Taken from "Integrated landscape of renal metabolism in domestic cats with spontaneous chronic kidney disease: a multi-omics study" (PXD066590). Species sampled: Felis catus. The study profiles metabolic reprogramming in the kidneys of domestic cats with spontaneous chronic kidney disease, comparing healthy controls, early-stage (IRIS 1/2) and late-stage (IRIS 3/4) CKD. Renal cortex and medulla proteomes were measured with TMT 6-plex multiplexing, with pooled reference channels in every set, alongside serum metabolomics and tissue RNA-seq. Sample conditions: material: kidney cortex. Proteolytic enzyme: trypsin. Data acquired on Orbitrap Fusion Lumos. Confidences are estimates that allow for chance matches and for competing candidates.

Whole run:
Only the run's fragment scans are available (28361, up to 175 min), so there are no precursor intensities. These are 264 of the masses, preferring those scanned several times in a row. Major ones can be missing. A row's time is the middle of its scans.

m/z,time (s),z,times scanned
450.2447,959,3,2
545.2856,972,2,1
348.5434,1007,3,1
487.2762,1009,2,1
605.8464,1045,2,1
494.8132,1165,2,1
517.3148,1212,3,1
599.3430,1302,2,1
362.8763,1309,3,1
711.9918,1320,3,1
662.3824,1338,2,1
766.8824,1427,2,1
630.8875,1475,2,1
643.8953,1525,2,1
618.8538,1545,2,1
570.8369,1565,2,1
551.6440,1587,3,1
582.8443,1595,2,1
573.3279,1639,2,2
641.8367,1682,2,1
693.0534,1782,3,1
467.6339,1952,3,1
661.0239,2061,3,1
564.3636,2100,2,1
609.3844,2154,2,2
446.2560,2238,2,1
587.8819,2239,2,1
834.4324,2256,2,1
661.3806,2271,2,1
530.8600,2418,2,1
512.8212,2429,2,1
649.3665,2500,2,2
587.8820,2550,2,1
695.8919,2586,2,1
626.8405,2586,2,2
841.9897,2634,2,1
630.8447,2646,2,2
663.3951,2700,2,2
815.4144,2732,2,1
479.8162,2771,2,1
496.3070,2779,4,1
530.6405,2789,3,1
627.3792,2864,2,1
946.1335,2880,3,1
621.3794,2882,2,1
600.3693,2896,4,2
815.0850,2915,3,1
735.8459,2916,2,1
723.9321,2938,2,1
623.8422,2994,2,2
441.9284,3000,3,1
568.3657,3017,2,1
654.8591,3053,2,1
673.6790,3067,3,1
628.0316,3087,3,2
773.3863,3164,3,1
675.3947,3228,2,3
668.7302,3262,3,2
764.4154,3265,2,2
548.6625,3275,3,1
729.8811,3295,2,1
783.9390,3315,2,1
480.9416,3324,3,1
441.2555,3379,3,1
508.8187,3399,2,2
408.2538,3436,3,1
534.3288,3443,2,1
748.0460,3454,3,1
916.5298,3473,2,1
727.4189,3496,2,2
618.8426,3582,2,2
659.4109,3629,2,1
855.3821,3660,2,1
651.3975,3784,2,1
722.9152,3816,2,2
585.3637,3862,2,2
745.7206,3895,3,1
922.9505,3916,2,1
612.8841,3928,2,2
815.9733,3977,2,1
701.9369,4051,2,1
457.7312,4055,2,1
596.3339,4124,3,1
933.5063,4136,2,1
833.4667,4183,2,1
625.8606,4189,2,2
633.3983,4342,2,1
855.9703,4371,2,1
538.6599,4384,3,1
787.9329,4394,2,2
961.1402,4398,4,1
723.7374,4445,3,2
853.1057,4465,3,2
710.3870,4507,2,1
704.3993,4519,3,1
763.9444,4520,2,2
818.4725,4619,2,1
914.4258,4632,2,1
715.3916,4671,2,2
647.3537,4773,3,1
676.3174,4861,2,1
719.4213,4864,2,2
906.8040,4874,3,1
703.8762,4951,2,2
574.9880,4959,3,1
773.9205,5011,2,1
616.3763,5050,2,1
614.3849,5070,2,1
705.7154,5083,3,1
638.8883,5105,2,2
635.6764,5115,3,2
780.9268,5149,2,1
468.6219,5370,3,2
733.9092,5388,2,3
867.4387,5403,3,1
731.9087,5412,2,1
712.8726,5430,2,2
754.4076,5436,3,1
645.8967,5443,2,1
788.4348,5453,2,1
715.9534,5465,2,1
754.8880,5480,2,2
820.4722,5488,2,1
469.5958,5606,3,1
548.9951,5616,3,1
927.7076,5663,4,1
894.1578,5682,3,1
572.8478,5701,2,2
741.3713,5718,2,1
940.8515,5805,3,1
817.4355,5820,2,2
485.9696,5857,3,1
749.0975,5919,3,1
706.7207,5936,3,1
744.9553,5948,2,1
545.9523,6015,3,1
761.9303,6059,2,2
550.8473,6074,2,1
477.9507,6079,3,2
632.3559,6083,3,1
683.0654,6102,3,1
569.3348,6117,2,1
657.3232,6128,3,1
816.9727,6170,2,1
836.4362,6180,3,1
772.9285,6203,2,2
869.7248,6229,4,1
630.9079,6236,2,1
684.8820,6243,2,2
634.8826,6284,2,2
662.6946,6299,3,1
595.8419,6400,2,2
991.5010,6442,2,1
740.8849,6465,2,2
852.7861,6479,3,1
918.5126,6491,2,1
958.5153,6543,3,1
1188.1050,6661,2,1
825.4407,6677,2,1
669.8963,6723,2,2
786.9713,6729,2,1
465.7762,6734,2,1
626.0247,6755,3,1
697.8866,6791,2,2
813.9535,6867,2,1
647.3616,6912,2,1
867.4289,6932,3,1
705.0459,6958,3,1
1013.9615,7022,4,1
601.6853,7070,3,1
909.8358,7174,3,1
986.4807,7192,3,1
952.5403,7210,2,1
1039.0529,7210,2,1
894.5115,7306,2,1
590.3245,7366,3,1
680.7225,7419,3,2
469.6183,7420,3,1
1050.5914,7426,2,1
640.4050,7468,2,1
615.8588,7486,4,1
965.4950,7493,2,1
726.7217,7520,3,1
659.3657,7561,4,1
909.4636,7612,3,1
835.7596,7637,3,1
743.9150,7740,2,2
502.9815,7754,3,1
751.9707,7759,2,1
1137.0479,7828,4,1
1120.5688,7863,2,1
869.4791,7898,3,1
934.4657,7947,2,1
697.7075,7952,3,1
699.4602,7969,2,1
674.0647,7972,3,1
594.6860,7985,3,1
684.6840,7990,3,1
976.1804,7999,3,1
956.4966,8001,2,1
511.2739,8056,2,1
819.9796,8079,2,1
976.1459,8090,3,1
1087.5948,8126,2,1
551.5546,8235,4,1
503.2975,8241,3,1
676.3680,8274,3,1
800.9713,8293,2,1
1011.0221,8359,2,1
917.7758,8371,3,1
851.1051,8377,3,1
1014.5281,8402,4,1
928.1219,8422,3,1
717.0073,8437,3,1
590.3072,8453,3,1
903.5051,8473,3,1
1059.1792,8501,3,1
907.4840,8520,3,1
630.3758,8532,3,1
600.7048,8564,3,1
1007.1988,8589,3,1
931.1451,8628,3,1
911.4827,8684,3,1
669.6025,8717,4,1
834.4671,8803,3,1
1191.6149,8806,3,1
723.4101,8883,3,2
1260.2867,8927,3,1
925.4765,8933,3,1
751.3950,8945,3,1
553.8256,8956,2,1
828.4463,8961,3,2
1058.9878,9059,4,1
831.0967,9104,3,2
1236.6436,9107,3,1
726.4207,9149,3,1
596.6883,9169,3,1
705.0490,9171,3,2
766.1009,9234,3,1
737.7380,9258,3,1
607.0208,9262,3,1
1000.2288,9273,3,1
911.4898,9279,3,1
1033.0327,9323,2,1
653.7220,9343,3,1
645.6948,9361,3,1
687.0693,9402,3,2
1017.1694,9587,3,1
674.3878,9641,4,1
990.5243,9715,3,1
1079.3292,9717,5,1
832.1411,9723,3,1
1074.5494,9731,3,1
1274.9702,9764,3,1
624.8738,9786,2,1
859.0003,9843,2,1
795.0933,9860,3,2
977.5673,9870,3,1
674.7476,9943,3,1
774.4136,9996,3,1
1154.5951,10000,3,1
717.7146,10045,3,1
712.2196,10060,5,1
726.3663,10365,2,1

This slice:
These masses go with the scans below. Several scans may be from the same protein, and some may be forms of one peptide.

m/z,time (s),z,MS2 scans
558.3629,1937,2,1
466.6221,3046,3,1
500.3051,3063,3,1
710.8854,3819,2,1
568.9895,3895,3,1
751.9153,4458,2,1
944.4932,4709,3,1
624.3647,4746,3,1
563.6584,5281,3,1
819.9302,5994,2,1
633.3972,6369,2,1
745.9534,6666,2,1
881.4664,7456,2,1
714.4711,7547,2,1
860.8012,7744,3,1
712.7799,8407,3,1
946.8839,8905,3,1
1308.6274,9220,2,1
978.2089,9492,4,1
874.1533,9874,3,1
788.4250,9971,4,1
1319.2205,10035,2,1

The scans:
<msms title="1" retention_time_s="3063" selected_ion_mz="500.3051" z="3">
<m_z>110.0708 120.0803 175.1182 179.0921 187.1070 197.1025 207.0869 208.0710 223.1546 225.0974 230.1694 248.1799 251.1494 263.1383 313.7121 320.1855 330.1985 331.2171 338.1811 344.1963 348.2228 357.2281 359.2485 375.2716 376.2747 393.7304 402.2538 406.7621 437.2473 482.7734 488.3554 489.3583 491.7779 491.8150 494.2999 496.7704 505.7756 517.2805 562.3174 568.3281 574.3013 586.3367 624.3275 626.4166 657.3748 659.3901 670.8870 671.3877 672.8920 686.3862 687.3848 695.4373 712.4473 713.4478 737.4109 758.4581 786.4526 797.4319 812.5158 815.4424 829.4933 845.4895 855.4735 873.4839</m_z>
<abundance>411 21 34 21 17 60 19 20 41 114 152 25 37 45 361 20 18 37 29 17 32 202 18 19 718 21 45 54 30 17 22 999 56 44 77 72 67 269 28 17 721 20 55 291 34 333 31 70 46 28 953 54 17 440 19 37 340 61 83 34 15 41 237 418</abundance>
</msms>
Putative IDs:
1. [TMT6plex]-TADGIVSHLK[TMT6plex] (prob. 0.99)
Protein: Protein disulfide-isomerase (PDIA3, A0ABI8ACP4)
Labelled peaks:
110.07,imm(H)
187.11,internal VS
197.10,internal SH-CO
207.09,internal SH-H2O
223.15,internal HL-CO
225.10,internal SH
230.17,whole tag
251.15,internal HL
313.71,y3++
331.22,b1
338.18,internal SHL
348.22,y4-H2O++
357.23,y4++
359.25,y1-NH3
376.27,y1
402.25,b2
406.76,y5++
437.25,internal IVSH
489.36,y2
491.82,y7++
494.30,p-H2O+++
496.77,b8-H2O++
505.78,b8++
517.28,b3
562.32,b9++
574.30,b4
626.42,y3
659.39,a5
687.38,b5
695.44,y4-H2O
713.45,y4
758.46,a6
786.45,b6
812.52,y5
845.49,a7
855.47,b7-H2O
873.48,b7

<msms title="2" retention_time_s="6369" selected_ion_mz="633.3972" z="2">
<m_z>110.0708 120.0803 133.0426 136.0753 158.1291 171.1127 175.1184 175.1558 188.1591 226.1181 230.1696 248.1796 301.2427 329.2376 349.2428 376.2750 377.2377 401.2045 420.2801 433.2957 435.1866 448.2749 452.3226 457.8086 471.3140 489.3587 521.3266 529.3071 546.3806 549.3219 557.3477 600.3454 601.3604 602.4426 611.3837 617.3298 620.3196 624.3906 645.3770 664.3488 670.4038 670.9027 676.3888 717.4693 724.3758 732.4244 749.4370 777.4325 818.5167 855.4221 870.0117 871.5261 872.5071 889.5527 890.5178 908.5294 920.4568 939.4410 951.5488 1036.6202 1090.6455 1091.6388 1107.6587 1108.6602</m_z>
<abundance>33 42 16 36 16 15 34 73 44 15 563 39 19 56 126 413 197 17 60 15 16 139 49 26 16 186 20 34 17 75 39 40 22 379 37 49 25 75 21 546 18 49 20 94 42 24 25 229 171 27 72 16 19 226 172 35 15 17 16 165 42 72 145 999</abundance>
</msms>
Putative IDs:
1. [TMT6plex]-FATDIIK[TMT6plex] (prob. 0.99)
Protein: inorganic diphosphatase (PPA1, A0ABI7YW96)
Labelled peaks:
120.08,imm(F)
230.17,whole tag
349.24,a1
376.28,y1
377.24,b1
401.20,internal ATDI
420.28,a2
448.27,b2
489.36,y2
521.33,a3
549.32,b3
602.44,y3
624.39,p-H2O++
664.35,b4
717.47,y4
749.44,a5
777.43,b5
818.52,y5
872.51,b6-H2O
889.55,y6
890.52,b6

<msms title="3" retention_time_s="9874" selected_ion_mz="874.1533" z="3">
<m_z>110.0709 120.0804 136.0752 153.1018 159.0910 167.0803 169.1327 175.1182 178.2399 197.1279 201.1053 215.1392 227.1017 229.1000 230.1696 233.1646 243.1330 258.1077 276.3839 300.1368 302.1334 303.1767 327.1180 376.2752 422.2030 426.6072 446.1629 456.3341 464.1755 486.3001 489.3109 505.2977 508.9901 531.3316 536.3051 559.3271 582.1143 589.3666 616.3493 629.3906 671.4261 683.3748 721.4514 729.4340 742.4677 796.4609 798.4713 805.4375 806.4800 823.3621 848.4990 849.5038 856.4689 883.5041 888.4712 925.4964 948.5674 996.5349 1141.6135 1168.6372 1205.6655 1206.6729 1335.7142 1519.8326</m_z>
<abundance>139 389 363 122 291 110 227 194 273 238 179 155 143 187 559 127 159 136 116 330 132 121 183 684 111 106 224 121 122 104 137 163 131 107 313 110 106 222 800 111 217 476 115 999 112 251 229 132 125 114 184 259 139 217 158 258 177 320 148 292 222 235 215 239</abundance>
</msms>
Putative IDs:
1. [TMT6plex]-SLADIPGPSTPVFLAELFC[Carbamidomethyl]K[TMT6plex] (prob. 0.99)
Protein: Cytochrome P450 family 27 subfamily B member 1 (CYP27B1, A0ABI7X8S0)
Labelled peaks:
120.08,imm(F)
230.17,whole tag
376.28,y1
536.31,y2
616.35,b4
683.37,y3
729.43,b5
796.46,y4
883.50,b7
925.50,y5
996.53,y6
1168.64,b10

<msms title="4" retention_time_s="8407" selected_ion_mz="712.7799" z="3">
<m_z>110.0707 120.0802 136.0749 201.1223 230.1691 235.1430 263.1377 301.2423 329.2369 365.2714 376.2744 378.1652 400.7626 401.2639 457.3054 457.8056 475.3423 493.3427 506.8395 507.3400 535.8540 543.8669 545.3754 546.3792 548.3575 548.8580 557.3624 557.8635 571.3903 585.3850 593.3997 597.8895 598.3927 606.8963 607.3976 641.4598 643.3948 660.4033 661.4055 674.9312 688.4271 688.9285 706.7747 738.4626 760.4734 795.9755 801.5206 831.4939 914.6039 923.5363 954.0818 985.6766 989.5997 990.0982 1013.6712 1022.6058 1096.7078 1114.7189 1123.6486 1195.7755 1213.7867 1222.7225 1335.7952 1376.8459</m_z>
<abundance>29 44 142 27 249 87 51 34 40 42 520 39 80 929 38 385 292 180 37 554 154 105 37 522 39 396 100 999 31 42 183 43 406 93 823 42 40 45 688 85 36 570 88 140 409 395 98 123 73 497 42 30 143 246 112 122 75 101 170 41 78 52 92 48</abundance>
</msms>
Putative IDs:
1. [TMT6plex]-VK[TMT6plex]DLVTVYVDAVK[TMT6plex] (prob. 0.99)
Protein: Apolipoprotein A-I (APOA1, A0ABI7YH13)
Labelled peaks:
136.07,imm(Y)
201.12,internal VT
230.17,whole tag
235.14,internal VY-CO
263.14,internal VY
301.24,a1
329.24,b1
376.27,y1
378.17,internal YVD
401.26,b3++
457.81,b4++
475.34,y2
507.34,b5++
546.38,y3
548.86,b6-H2O++
557.86,b6++
598.39,b7-H2O++
607.40,b7++
643.39,y4-H2O
661.41,y4
688.93,b8++
706.77,p-H2O+++
738.46,b9++
760.47,y5
795.98,b10++
801.52,b3
831.49,b11++
914.60,b4
923.54,y6
985.68,a5
1013.67,b5
1022.61,y7
1096.71,b6-H2O
1114.72,b6
1123.65,y8
1195.78,b7-H2O
1213.79,b7
1222.72,y9
1335.80,y10
1376.85,b8

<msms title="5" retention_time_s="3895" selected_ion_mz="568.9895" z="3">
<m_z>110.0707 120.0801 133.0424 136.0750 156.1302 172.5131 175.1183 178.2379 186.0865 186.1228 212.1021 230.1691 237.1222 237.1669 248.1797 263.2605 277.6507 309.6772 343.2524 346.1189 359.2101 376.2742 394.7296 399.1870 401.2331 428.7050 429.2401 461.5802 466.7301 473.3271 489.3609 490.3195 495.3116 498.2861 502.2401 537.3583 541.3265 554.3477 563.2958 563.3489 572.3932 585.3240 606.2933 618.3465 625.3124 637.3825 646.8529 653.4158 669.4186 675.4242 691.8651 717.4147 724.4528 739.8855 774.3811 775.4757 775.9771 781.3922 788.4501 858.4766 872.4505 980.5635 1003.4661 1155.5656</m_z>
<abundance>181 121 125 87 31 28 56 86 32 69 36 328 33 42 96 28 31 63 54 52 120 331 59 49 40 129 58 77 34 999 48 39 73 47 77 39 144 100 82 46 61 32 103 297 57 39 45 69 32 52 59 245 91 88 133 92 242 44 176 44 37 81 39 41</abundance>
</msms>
Putative IDs:
1. [TMT6plex]-M[Oxidation]VAAVAC[Carbamidomethyl]ANVPK[TMT6plex] (prob. 0.99)
Protein: methylcrotonoyl-CoA carboxylase (MCCC2, A0ABI8ABF5)
Labelled peaks:
133.04,imm(C(cam))
230.17,whole tag
237.17,y2++
346.12,internal C[Carbamidomethyl]AN
376.27,y1
473.33,y2
554.35,b4-CH4SO
572.39,y3
618.35,b4
653.42,b5-CH4SO
717.41,b5
724.45,b6-CH4SO
788.45,b6

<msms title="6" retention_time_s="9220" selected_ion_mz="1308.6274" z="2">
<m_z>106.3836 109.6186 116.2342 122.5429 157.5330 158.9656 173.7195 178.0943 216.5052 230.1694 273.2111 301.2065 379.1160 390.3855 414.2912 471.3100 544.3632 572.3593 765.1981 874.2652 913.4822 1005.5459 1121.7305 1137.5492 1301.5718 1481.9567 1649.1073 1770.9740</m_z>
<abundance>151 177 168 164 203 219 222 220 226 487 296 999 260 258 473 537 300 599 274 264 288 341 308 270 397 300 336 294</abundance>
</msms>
Putative IDs:
1. [TMT6plex]-ALGTPEDGMTLC[Carbamidomethyl]MFMQNTLTR (prob. 0.90)
Protein: Ethylmalonyl-CoA decarboxylase (ECHDC1, A0ABI7XGP5)
Labelled peaks:
230.17,whole tag
273.21,a1
301.21,b1
414.29,b2
471.31,b3
544.36,a4
572.36,b4
913.48,b7
1301.57,y10

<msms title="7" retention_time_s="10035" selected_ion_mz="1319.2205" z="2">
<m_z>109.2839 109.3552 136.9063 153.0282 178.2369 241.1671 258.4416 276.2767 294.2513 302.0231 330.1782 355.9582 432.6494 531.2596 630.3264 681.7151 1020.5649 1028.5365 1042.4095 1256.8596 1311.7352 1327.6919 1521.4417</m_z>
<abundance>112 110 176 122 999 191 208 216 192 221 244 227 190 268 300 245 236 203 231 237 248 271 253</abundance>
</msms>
Putative IDs:
1. [TMT6plex]-DDAVALVDVIAPPDFILDSPIGR (prob. 0.60)
Protein: Acyl-coenzyme A oxidase (ACOX3, A0ABI7Z2U2), if the peptide is right
Labelled peaks:
531.26,b3
630.33,b4
1028.54,b8
1311.74,b11

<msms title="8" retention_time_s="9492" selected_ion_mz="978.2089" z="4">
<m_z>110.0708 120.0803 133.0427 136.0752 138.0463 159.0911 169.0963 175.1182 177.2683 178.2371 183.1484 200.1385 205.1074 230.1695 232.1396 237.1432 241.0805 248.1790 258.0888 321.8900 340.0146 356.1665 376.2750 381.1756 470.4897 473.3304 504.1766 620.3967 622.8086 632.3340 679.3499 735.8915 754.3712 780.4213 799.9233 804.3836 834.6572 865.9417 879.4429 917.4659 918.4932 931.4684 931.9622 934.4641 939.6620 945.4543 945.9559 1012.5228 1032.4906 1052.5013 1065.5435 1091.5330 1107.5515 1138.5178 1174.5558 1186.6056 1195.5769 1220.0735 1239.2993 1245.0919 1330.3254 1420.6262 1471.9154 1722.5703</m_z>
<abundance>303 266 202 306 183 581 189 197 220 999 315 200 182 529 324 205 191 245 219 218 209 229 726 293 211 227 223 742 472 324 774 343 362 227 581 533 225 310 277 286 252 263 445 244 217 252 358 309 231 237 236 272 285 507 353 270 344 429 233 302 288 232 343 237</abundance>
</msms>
Putative IDs:
1. [TMT6plex]-SEYQAAVEHLLQMC[Carbamidomethyl]VDGDLVC[Carbamidomethyl]EVDLGDLSAEGR at M+2 (prob. 0.75)
2. [TMT6plex]-SEYQAAVEHLLQ[Deamidated]MC[Carbamidomethyl]VDGDLVC[Carbamidomethyl]EVDLGDLSAEGR at M+1 (prob. 0.10)
Protein: Enoyl reductase (ER) domain-containing protein (ZADH2, A0ABI7X6C7)
Labelled peaks (first sequence):
110.07,imm(H)
133.04,imm(C(cam))
136.08,imm(Y)
175.12,y1
230.17,whole tag
232.14,y2
504.18,internal C[Carbamidomethyl]EVD
622.81,b9++
632.33,y6
679.35,b10++
735.89,b11++
799.92,b12++
804.38,y8
879.44,b6
917.47,y9
945.45,b14++
945.96,b14++ iso1
1032.49,y10
1052.50,b16++
1107.55,b8
1138.52,b18++
1420.63,y13

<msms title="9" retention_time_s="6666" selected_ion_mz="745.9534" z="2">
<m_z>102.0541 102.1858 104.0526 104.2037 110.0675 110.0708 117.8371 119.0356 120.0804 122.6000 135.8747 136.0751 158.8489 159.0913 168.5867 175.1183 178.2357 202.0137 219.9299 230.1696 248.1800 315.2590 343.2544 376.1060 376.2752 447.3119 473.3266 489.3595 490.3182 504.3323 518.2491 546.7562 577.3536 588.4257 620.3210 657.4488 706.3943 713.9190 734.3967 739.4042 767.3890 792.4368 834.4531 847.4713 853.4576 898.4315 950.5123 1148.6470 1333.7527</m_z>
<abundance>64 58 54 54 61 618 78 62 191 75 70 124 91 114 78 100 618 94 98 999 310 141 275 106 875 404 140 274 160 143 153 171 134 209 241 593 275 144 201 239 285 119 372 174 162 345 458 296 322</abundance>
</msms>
Putative IDs:
1. [TMT6plex]-LFSEQPLAK[TMT6plex] (prob. 0.99)
Protein: Small ribosomal subunit protein mS33 (MRPS33, A0ABI7YU16)
Labelled peaks:
102.05,imm(E)
120.08,imm(F)
230.17,whole tag
315.26,a1
343.25,b1
376.28,y1
447.31,y2
490.32,b2
577.35,b3
657.45,y4
706.39,b4
834.45,b5
1148.65,y8

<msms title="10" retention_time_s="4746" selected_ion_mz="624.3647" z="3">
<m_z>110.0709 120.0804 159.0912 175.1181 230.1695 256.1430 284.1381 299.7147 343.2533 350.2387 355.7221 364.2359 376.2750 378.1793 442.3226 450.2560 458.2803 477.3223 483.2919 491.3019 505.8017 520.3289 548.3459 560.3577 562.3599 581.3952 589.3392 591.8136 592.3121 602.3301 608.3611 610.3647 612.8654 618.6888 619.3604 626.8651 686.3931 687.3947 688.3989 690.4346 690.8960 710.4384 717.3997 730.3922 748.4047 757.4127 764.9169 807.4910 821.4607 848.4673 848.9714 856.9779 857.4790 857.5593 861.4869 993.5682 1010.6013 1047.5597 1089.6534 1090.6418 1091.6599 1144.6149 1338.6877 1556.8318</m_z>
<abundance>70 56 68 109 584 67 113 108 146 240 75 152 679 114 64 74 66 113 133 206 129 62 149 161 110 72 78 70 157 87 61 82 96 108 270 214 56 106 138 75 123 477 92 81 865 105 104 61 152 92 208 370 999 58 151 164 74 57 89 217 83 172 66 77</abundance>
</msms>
Putative IDs:
1. [TMT6plex]-IVREPWIEQDK[TMT6plex] (prob. 0.99)
Protein: 4-hydroxyphenylpyruvate dioxygenase (HPD, A0ABI7Z1G3)
Labelled peaks:
159.09,imm(W)
230.17,whole tag
256.14,internal PW-CO
284.14,internal PW
299.71,b3++
343.25,b1
355.72,b4-NH3++
364.24,b4++
376.28,y1
442.32,b2
491.30,y2
505.80,b6++
581.40,b3-NH3
602.33,y3-NH3
618.69,p-NH3+++
619.36,y3
626.87,b8++
690.90,b9++
710.44,b4-NH3
730.39,y4-H2O
748.40,y4
764.92,y10++
807.49,b5-NH3
861.49,y5
993.57,b6-NH3
1010.60,b6
1047.56,y6
1144.61,y7

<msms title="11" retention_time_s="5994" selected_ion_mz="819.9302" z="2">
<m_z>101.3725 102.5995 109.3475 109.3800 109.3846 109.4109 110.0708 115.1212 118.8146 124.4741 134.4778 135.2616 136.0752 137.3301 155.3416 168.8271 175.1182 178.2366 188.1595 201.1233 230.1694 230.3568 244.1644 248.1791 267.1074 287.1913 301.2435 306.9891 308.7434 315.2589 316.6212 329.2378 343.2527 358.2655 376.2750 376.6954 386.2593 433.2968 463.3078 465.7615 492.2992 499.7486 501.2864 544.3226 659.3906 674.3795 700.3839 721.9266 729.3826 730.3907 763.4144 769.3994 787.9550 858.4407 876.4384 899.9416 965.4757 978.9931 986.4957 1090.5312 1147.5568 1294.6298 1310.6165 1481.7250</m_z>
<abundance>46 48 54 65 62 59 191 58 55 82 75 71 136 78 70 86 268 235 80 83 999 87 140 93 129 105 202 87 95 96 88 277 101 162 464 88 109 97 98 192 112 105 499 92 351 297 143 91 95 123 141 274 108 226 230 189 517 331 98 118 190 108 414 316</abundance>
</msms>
Putative IDs:
1. [TMT6plex]-VYGVDSDLSEVAR (prob. 0.99)
Protein: Diphosphomevalonate decarboxylase (MVD, A0ABI7WEF3)
Labelled peaks:
136.08,imm(Y)
175.12,y1
230.17,whole tag
301.24,a1
329.24,b1
492.30,b2
674.38,y6
763.41,b5
876.44,y8
965.48,b7
1090.53,y10
1147.56,y11
1294.63,b10
1310.62,y12

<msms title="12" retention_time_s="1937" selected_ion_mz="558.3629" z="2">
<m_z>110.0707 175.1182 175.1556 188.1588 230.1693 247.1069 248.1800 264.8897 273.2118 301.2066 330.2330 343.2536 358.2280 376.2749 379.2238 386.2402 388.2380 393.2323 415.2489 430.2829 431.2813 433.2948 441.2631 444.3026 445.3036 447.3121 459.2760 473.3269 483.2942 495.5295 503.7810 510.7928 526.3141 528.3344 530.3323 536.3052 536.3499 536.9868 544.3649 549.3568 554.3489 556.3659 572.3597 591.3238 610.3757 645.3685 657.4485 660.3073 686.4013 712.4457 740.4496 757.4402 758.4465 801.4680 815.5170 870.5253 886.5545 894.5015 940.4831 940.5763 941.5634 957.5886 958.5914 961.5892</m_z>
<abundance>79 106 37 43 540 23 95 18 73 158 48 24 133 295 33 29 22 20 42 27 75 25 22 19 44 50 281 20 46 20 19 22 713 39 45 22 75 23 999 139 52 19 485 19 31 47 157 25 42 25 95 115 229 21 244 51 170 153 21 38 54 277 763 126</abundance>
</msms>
Putative IDs:
1. [TMT6plex]-AGTLPAK[TMT6plex] (prob. 0.99)
Protein: Enoyl reductase (ER) domain-containing protein (ZADH2, A0ABI7X6C7)
Labelled peaks:
230.17,whole tag
273.21,a1
301.21,b1
330.23,a2
358.23,b2
376.27,y1
430.28,y2-NH3
431.28,a3
441.26,b3-H2O
447.31,y2
459.28,b3
544.36,y3
549.36,p-H2O++
554.35,b4-H2O
572.36,b4
657.45,y4
712.45,a6
740.45,b6
815.52,y6

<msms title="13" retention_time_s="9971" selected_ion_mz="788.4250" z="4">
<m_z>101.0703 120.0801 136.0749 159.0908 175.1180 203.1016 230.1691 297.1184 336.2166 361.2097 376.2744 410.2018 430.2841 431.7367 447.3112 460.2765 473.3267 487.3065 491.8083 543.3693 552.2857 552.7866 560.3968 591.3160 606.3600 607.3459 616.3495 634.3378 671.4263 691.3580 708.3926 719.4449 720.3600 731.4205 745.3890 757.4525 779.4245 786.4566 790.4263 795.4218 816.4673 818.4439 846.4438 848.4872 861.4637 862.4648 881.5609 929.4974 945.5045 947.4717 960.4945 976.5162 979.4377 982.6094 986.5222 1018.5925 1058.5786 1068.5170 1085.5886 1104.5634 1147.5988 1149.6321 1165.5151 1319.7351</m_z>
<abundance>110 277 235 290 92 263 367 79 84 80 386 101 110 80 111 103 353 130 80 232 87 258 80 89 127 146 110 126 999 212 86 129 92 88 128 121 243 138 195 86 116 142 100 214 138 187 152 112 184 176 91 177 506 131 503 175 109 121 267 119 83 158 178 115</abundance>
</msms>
Putative IDs:
1. [TMT6plex]-LSIQPLTQEEFDFILSLEEK[TMT6plex]EPS (prob. 0.90)
Protein: Thymocyte nuclear protein 1 (THYN1, A0ABI7XBA0)
Labelled peaks:
101.07,imm(Q)
120.08,imm(F)
203.10,y2
230.17,whole tag
430.28,b2
543.37,b3
616.35,internal EEK[TMT6plex]
671.43,b4
745.39,internal EEK[TMT6plex]E
818.44,y5
881.56,b6
982.61,b7
1147.60,y8

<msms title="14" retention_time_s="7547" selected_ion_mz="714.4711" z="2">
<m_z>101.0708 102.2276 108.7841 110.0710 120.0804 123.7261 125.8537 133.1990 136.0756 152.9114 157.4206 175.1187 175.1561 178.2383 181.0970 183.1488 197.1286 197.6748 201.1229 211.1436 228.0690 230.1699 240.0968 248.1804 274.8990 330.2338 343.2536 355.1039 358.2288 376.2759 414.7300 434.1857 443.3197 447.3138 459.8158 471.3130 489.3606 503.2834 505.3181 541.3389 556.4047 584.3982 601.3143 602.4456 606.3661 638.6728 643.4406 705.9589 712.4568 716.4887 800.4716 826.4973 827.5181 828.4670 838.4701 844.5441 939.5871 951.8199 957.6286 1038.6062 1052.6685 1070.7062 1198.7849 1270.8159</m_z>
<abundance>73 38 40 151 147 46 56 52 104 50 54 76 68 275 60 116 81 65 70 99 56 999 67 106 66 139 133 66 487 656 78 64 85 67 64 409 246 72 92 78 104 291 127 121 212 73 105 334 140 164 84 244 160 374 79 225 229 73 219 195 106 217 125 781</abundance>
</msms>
Putative IDs:
1. [TMT6plex]-QLIQNLLK[TMT6plex] (prob. 0.95)
Protein: L-lactate dehydrogenase (LDHA, A0ABI7YCM0)
Labelled peaks:
101.07,imm(Q)
230.17,whole tag
330.23,a1
358.23,b1
376.28,y1
443.32,a2
471.31,b2
489.36,y2
556.40,a3
584.40,b3
602.45,y3
705.96,p-NH3++
712.46,b4
716.49,y4
826.50,b5
827.52,y5-NH3
844.54,y5
939.59,b6
957.63,y6
1052.67,b7
1070.71,y7

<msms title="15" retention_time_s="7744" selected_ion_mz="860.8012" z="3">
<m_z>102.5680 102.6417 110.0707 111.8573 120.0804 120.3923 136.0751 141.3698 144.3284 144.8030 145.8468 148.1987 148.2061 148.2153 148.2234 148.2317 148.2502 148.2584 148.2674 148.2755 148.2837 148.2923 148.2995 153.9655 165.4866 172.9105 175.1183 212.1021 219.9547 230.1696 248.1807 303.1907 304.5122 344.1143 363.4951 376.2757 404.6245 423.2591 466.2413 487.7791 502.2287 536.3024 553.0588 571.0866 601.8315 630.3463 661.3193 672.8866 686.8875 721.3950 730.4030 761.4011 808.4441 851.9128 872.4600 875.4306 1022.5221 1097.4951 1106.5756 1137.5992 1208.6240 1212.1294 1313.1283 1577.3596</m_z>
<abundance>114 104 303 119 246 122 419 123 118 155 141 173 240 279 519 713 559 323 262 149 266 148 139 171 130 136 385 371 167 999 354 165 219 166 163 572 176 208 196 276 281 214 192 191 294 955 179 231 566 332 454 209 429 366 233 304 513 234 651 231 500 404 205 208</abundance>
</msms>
Putative IDs:
1. [TMT6plex]-EK[TMT6plex]EEVEGISVGAILSDYQR (prob. 0.99)
Protein: Diphthine--ammonia ligase (DPH6, A0ABI7ZJY0)
Labelled peaks:
136.08,imm(Y)
175.12,y1
230.17,whole tag
423.26,b3++
466.24,y3
487.78,b4++
601.83,b6++
630.35,b7++
686.89,b8++
721.40,b9-H2O++
730.40,b9++
808.44,b11++
1022.52,y9
1208.62,y11

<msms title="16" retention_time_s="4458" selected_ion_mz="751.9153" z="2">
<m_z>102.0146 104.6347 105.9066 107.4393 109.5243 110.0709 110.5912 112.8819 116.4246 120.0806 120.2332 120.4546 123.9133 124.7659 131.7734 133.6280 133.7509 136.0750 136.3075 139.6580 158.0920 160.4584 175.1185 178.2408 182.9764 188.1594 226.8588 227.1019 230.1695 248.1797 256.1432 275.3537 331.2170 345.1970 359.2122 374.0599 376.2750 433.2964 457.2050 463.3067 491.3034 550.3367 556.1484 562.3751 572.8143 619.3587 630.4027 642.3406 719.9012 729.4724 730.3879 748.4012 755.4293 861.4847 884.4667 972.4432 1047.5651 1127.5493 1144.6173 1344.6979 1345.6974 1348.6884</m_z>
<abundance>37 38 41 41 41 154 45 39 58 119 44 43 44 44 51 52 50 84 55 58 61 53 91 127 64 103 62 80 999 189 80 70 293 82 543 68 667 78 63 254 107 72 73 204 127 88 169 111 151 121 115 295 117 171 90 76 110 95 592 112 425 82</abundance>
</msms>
Compared with scan 10, the neutral mass is about 368.26 Da lighter. The peaks in common include scan 10's y1, y2, y3, y4, y5, y6 and y7. Shifted by that mass: scan 10's b6 to 642.34 (b3 here).
Putative IDs:
1. [TMT6plex]-EPWIEQDK[TMT6plex] (prob. 0.99)
Protein: 4-hydroxyphenylpyruvate dioxygenase (HPD, A0ABI7Z1G3)
Labelled peaks:
230.17,whole tag
331.22,a1
359.21,b1
376.28,y1
491.30,y2
572.81,y7++
619.36,y3
642.34,b3
730.39,y4-H2O
748.40,y4
755.43,b4
861.48,y5
884.47,b5
1047.57,y6
1127.55,b7
1144.62,y7

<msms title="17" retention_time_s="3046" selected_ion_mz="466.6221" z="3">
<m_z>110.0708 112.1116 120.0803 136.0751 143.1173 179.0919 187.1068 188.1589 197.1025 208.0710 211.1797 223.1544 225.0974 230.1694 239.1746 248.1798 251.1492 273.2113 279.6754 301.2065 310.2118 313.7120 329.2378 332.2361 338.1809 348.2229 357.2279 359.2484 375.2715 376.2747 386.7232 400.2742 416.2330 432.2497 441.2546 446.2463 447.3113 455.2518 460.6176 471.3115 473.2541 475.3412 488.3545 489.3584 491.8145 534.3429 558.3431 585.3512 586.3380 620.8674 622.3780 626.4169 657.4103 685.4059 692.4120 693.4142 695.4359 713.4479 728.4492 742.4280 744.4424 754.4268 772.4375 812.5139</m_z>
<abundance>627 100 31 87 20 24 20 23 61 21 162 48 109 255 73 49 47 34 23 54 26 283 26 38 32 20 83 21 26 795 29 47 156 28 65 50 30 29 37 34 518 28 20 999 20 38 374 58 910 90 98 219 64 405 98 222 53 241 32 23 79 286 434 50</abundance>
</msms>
Compared with scan 1, the neutral mass is about 101.05 Da lighter. Shared peaks include that scan's y1, y2, y3, y3++, y4, y4++, y5 and y7++. Shifted by that mass: that scan's b2 to 301.21 (b1 here), b3 to 416.23 (b2 here), b4 to 473.25 (b3 here), b5 to 586.34 (b4 here), b6 to 685.41 (b5 here).
Putative IDs:
1. [TMT6plex]-ADGIVSHLK[TMT6plex] (prob. 0.99)
Protein: Protein disulfide-isomerase (PDIA3, A0ABI8ACP4)
Labelled peaks:
110.07,imm(H)
187.11,internal VS
197.10,internal SH-CO
223.15,internal HL-CO
225.10,internal SH
230.17,whole tag
251.15,internal HL
273.21,a1
301.21,b1
313.71,y3++
338.18,internal SHL
348.22,y4-H2O++
357.23,y4++
359.25,y1-NH3
376.27,y1
416.23,b2
446.25,b7-H2O++
455.25,b7++
460.62,p-H2O+++
473.25,b3
489.36,y2
491.81,y7++
558.34,a4
586.34,b4
626.42,y3
657.41,a5
685.41,b5
695.44,y4-H2O
713.45,y4
744.44,a6
754.43,b6-H2O
772.44,b6
812.51,y5

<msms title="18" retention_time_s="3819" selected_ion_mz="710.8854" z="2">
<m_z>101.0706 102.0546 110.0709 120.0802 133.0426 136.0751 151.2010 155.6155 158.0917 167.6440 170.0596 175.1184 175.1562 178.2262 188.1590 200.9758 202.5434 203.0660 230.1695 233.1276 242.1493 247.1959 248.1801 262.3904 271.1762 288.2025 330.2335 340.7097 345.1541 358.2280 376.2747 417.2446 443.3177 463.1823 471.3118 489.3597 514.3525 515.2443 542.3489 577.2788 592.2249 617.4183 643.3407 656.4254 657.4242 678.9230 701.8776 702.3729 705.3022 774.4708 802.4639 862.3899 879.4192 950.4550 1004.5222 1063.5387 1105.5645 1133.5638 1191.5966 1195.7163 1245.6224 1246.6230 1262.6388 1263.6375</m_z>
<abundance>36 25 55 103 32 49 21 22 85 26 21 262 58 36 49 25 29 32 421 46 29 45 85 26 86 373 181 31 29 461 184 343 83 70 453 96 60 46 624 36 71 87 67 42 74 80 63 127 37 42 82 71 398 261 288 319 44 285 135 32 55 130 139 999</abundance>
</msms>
Putative IDs:
1. [TMT6plex]-QLAPYSDELR (prob. 0.99)
Protein: Apolipoprotein A-I (APOA1, A0ABI7YH13)
Labelled peaks:
101.07,imm(Q)
102.05,imm(E)
136.08,imm(Y)
158.09,y1-NH3
175.12,y1
203.07,internal SD
230.17,whole tag
271.18,y2-NH3
288.20,y2
330.23,a1
358.23,b1
417.24,y3
443.32,a2
463.18,internal PYSD
471.31,b2
514.35,a3
515.24,y4-NH3
542.35,b3
592.22,internal PYSDE
701.88,p-H2O++
702.37,p-NH3++
705.30,internal PYSDEL
774.47,a5
802.46,b5
862.39,y7-NH3
879.42,y7
950.46,y8
1004.52,b7
1063.54,y9
1105.56,a8
1133.56,b8

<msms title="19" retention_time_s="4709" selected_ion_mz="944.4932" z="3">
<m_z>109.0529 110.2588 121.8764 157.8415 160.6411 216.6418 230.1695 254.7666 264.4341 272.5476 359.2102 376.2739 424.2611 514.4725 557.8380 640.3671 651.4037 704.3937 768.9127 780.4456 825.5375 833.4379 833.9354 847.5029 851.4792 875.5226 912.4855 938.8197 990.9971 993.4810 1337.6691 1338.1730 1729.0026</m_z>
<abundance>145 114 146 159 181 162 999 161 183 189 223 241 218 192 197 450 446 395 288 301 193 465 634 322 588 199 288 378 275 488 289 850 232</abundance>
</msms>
Putative IDs:
1. [TMT6plex]-EMK[TMT6plex]PPTHQEEWEAEFQK[TMT6plex] (prob. 0.99)
Protein: Cytochrome c oxidase assembly homolog COX15 (COX15, A0ABI7YH45)
Labelled peaks:
230.17,whole tag
359.21,b1
376.27,y1
424.26,b3++
640.37,b7++
651.40,y3
704.39,b8++
768.91,b9++
780.45,y4
833.44,b10++
833.94,b10++ iso1
847.50,b3
851.48,y5
938.82,p-NH3+++
991.00,b12++

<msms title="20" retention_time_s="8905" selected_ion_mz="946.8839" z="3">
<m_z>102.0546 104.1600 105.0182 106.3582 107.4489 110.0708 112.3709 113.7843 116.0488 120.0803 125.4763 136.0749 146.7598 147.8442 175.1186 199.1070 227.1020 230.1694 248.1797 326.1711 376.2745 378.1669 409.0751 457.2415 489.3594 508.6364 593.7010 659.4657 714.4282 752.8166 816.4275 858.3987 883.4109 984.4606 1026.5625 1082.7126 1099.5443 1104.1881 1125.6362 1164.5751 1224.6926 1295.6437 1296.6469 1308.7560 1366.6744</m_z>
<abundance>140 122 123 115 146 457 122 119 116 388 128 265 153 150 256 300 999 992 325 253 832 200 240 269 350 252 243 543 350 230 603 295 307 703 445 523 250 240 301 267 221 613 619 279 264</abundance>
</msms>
Putative IDs:
1. [Acetyl]-ASEEK[TMT6plex]PLVVVTC[Carbamidomethyl]TAPVNIAVIK[TMT6plex] (prob. 0.90)
Protein: Diphosphomevalonate decarboxylase (MVD, A0ABI7WEF3)
Labelled peaks:
102.05,imm(E)
230.17,whole tag
376.27,y1
457.24,b6++
489.36,y2
659.47,y4
816.43,b5
1026.56,b7
1082.71,y8
1125.64,b8
1224.69,b9

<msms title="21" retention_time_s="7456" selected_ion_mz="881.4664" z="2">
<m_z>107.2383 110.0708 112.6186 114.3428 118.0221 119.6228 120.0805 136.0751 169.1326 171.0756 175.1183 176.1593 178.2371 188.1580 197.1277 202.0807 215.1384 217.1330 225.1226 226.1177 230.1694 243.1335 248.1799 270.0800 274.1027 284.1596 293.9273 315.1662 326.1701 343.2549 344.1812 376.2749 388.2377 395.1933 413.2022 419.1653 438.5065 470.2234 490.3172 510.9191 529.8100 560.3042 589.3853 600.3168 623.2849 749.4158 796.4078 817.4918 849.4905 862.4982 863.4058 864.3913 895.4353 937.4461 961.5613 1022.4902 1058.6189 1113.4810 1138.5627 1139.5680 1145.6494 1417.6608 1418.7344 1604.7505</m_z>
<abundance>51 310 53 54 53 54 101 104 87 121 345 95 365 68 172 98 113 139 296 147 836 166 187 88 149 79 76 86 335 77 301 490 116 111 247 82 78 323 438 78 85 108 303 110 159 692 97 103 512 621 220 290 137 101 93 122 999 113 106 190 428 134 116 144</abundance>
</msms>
Putative IDs:
1. [Acetyl]-SITSGESPVLC[Carbamidomethyl]VNK[TMT6plex] (prob. 0.99)
Protein: Sidoreflexin (WBP1L, A0ABI7XDH8)
Labelled peaks:
169.13,internal PV-CO
197.13,internal PV
215.14,a2
225.12,b2-H2O
230.17,whole tag
243.13,b2
274.10,internal SGE
284.16,internal SPV
326.17,b3-H2O
344.18,b3
376.27,y1
413.20,b4-H2O
470.22,b5-H2O
490.32,y2
529.81,y7++
589.39,y3
749.42,y4
862.50,y5
961.56,y6
1058.62,y7
1145.65,y8
1418.73,y11

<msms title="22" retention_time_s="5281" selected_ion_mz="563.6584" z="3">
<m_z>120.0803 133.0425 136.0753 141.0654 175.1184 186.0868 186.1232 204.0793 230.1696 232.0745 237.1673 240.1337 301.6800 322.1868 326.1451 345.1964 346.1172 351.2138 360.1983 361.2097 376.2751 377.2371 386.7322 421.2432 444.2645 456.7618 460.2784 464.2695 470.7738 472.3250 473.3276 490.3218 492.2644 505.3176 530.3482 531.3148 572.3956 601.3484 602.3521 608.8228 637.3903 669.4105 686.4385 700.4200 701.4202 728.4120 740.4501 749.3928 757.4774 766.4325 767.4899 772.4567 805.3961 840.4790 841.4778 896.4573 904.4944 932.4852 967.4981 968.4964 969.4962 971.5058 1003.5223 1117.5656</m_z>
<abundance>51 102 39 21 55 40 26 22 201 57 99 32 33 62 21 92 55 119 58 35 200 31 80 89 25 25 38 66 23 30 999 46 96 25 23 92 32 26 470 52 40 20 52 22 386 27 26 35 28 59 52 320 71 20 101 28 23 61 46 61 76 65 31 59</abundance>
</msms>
Compared with scan 5, this peptide measures about 15.99 Da lighter. Recurring here: scan 5's y1, y2, y2++ and y3. Shifted by that mass: that scan's b4 to 602.35, b5 to 701.42, b6 to 772.46.
Putative IDs:
1. [TMT6plex]-MVAAVAC[Carbamidomethyl]ANVPK[TMT6plex] (prob. 0.99)
Protein: methylcrotonoyl-CoA carboxylase (MCCC2, A0ABI8ABF5)
Labelled peaks:
133.04,imm(C(cam))
186.09,internal AN
204.08,internal AC[Carbamidomethyl]-CO
230.17,whole tag
232.07,internal AC[Carbamidomethyl]
237.17,y2++
346.12,internal C[Carbamidomethyl]AN
361.21,b1
376.28,y1
460.28,b2
473.33,y2
531.31,b3
572.40,y3
602.35,b4
669.41,y4-NH3
686.44,y4
701.42,b5
740.45,y5-NH3
757.48,y5
772.46,b6
904.49,a7
932.49,b7
1003.52,b8
1117.57,b9

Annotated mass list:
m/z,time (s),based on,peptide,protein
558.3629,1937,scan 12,[TMT6plex]-AGTLPAK[TMT6plex],ZADH2
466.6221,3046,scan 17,[TMT6plex]-ADGIVSHLK[TMT6plex],PDIA3
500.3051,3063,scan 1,[TMT6plex]-TADGIVSHLK[TMT6plex],PDIA3
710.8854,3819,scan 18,[TMT6plex]-QLAPYSDELR,APOA1
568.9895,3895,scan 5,[TMT6plex]-M[Oxidation]VAAVAC[Carbamidomethyl]ANVPK[TMT6plex],MCCC2
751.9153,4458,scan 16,[TMT6plex]-EPWIEQDK[TMT6plex],HPD
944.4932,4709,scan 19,[TMT6plex]-EMK[TMT6plex]PPTHQEEWEAEFQK[TMT6plex],COX15
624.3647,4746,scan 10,[TMT6plex]-IVREPWIEQDK[TMT6plex],HPD
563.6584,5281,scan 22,[TMT6plex]-MVAAVAC[Carbamidomethyl]ANVPK[TMT6plex],MCCC2
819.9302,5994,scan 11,[TMT6plex]-VYGVDSDLSEVAR,MVD
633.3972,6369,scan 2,[TMT6plex]-FATDIIK[TMT6plex],PPA1
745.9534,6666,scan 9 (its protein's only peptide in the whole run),[TMT6plex]-LFSEQPLAK[TMT6plex],MRPS33 (rests on one peptide)
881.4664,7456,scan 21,[Acetyl]-SITSGESPVLC[Carbamidomethyl]VNK[TMT6plex],WBP1L
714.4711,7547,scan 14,[TMT6plex]-QLIQNLLK[TMT6plex],LDHA
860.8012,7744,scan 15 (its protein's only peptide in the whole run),[TMT6plex]-EK[TMT6plex]EEVEGISVGAILSDYQR,DPH6 (rests on one peptide)
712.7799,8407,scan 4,[TMT6plex]-VK[TMT6plex]DLVTVYVDAVK[TMT6plex],APOA1
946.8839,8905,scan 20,[Acetyl]-ASEEK[TMT6plex]PLVVVTC[Carbamidomethyl]TAPVNIAVIK[TMT6plex],MVD
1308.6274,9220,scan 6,[TMT6plex]-ALGTPEDGMTLC[Carbamidomethyl]MFMQNTLTR,ECHDC1
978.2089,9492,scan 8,[TMT6plex]-SEYQAAVEHLLQMC[Carbamidomethyl]VDGDLVC[Carbamidomethyl]EVDLGDLSAEGR at M+2 (uncertain),ZADH2
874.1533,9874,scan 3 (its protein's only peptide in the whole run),[TMT6plex]-SLADIPGPSTPVFLAELFC[Carbamidomethyl]K[TMT6plex],CYP27B1 (rests on one peptide)
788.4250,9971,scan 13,[TMT6plex]-LSIQPLTQEEFDFILSLEEK[TMT6plex]EPS,THYN1
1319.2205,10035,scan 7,[TMT6plex]-DDAVALVDVIAPPDFILDSPIGR (uncertain),"ACOX3, if the peptide is right"

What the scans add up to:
- Scans 1 and 17: 2 peptides of Protein disulfide-isomerase (PDIA3, A0ABI8ACP4). These scans cover residues 120-129 of its 505 residues.
- Scans 4 and 18: 2 peptides of Apolipoprotein A-I (APOA1, A0ABI7YH13). These scans cover residues 84-96 and 235-244 of its 316 residues.
- Scans 8 and 12: 2 peptides of Enoyl reductase (ER) domain-containing protein (ZADH2, A0ABI7X6C7). These scans cover residues 286-292 and 310-342 of its 377 residues.
- Scans 10 and 16: 2 peptides of 4-hydroxyphenylpyruvate dioxygenase (HPD, A0ABI7Z1G3). These scans cover residues 117-127 of its 393 residues.
- Scans 11 and 20: 2 peptides of Diphosphomevalonate decarboxylase (MVD, A0ABI7WEF3). These scans cover residues 2-23 and 142-154 of its 401 residues.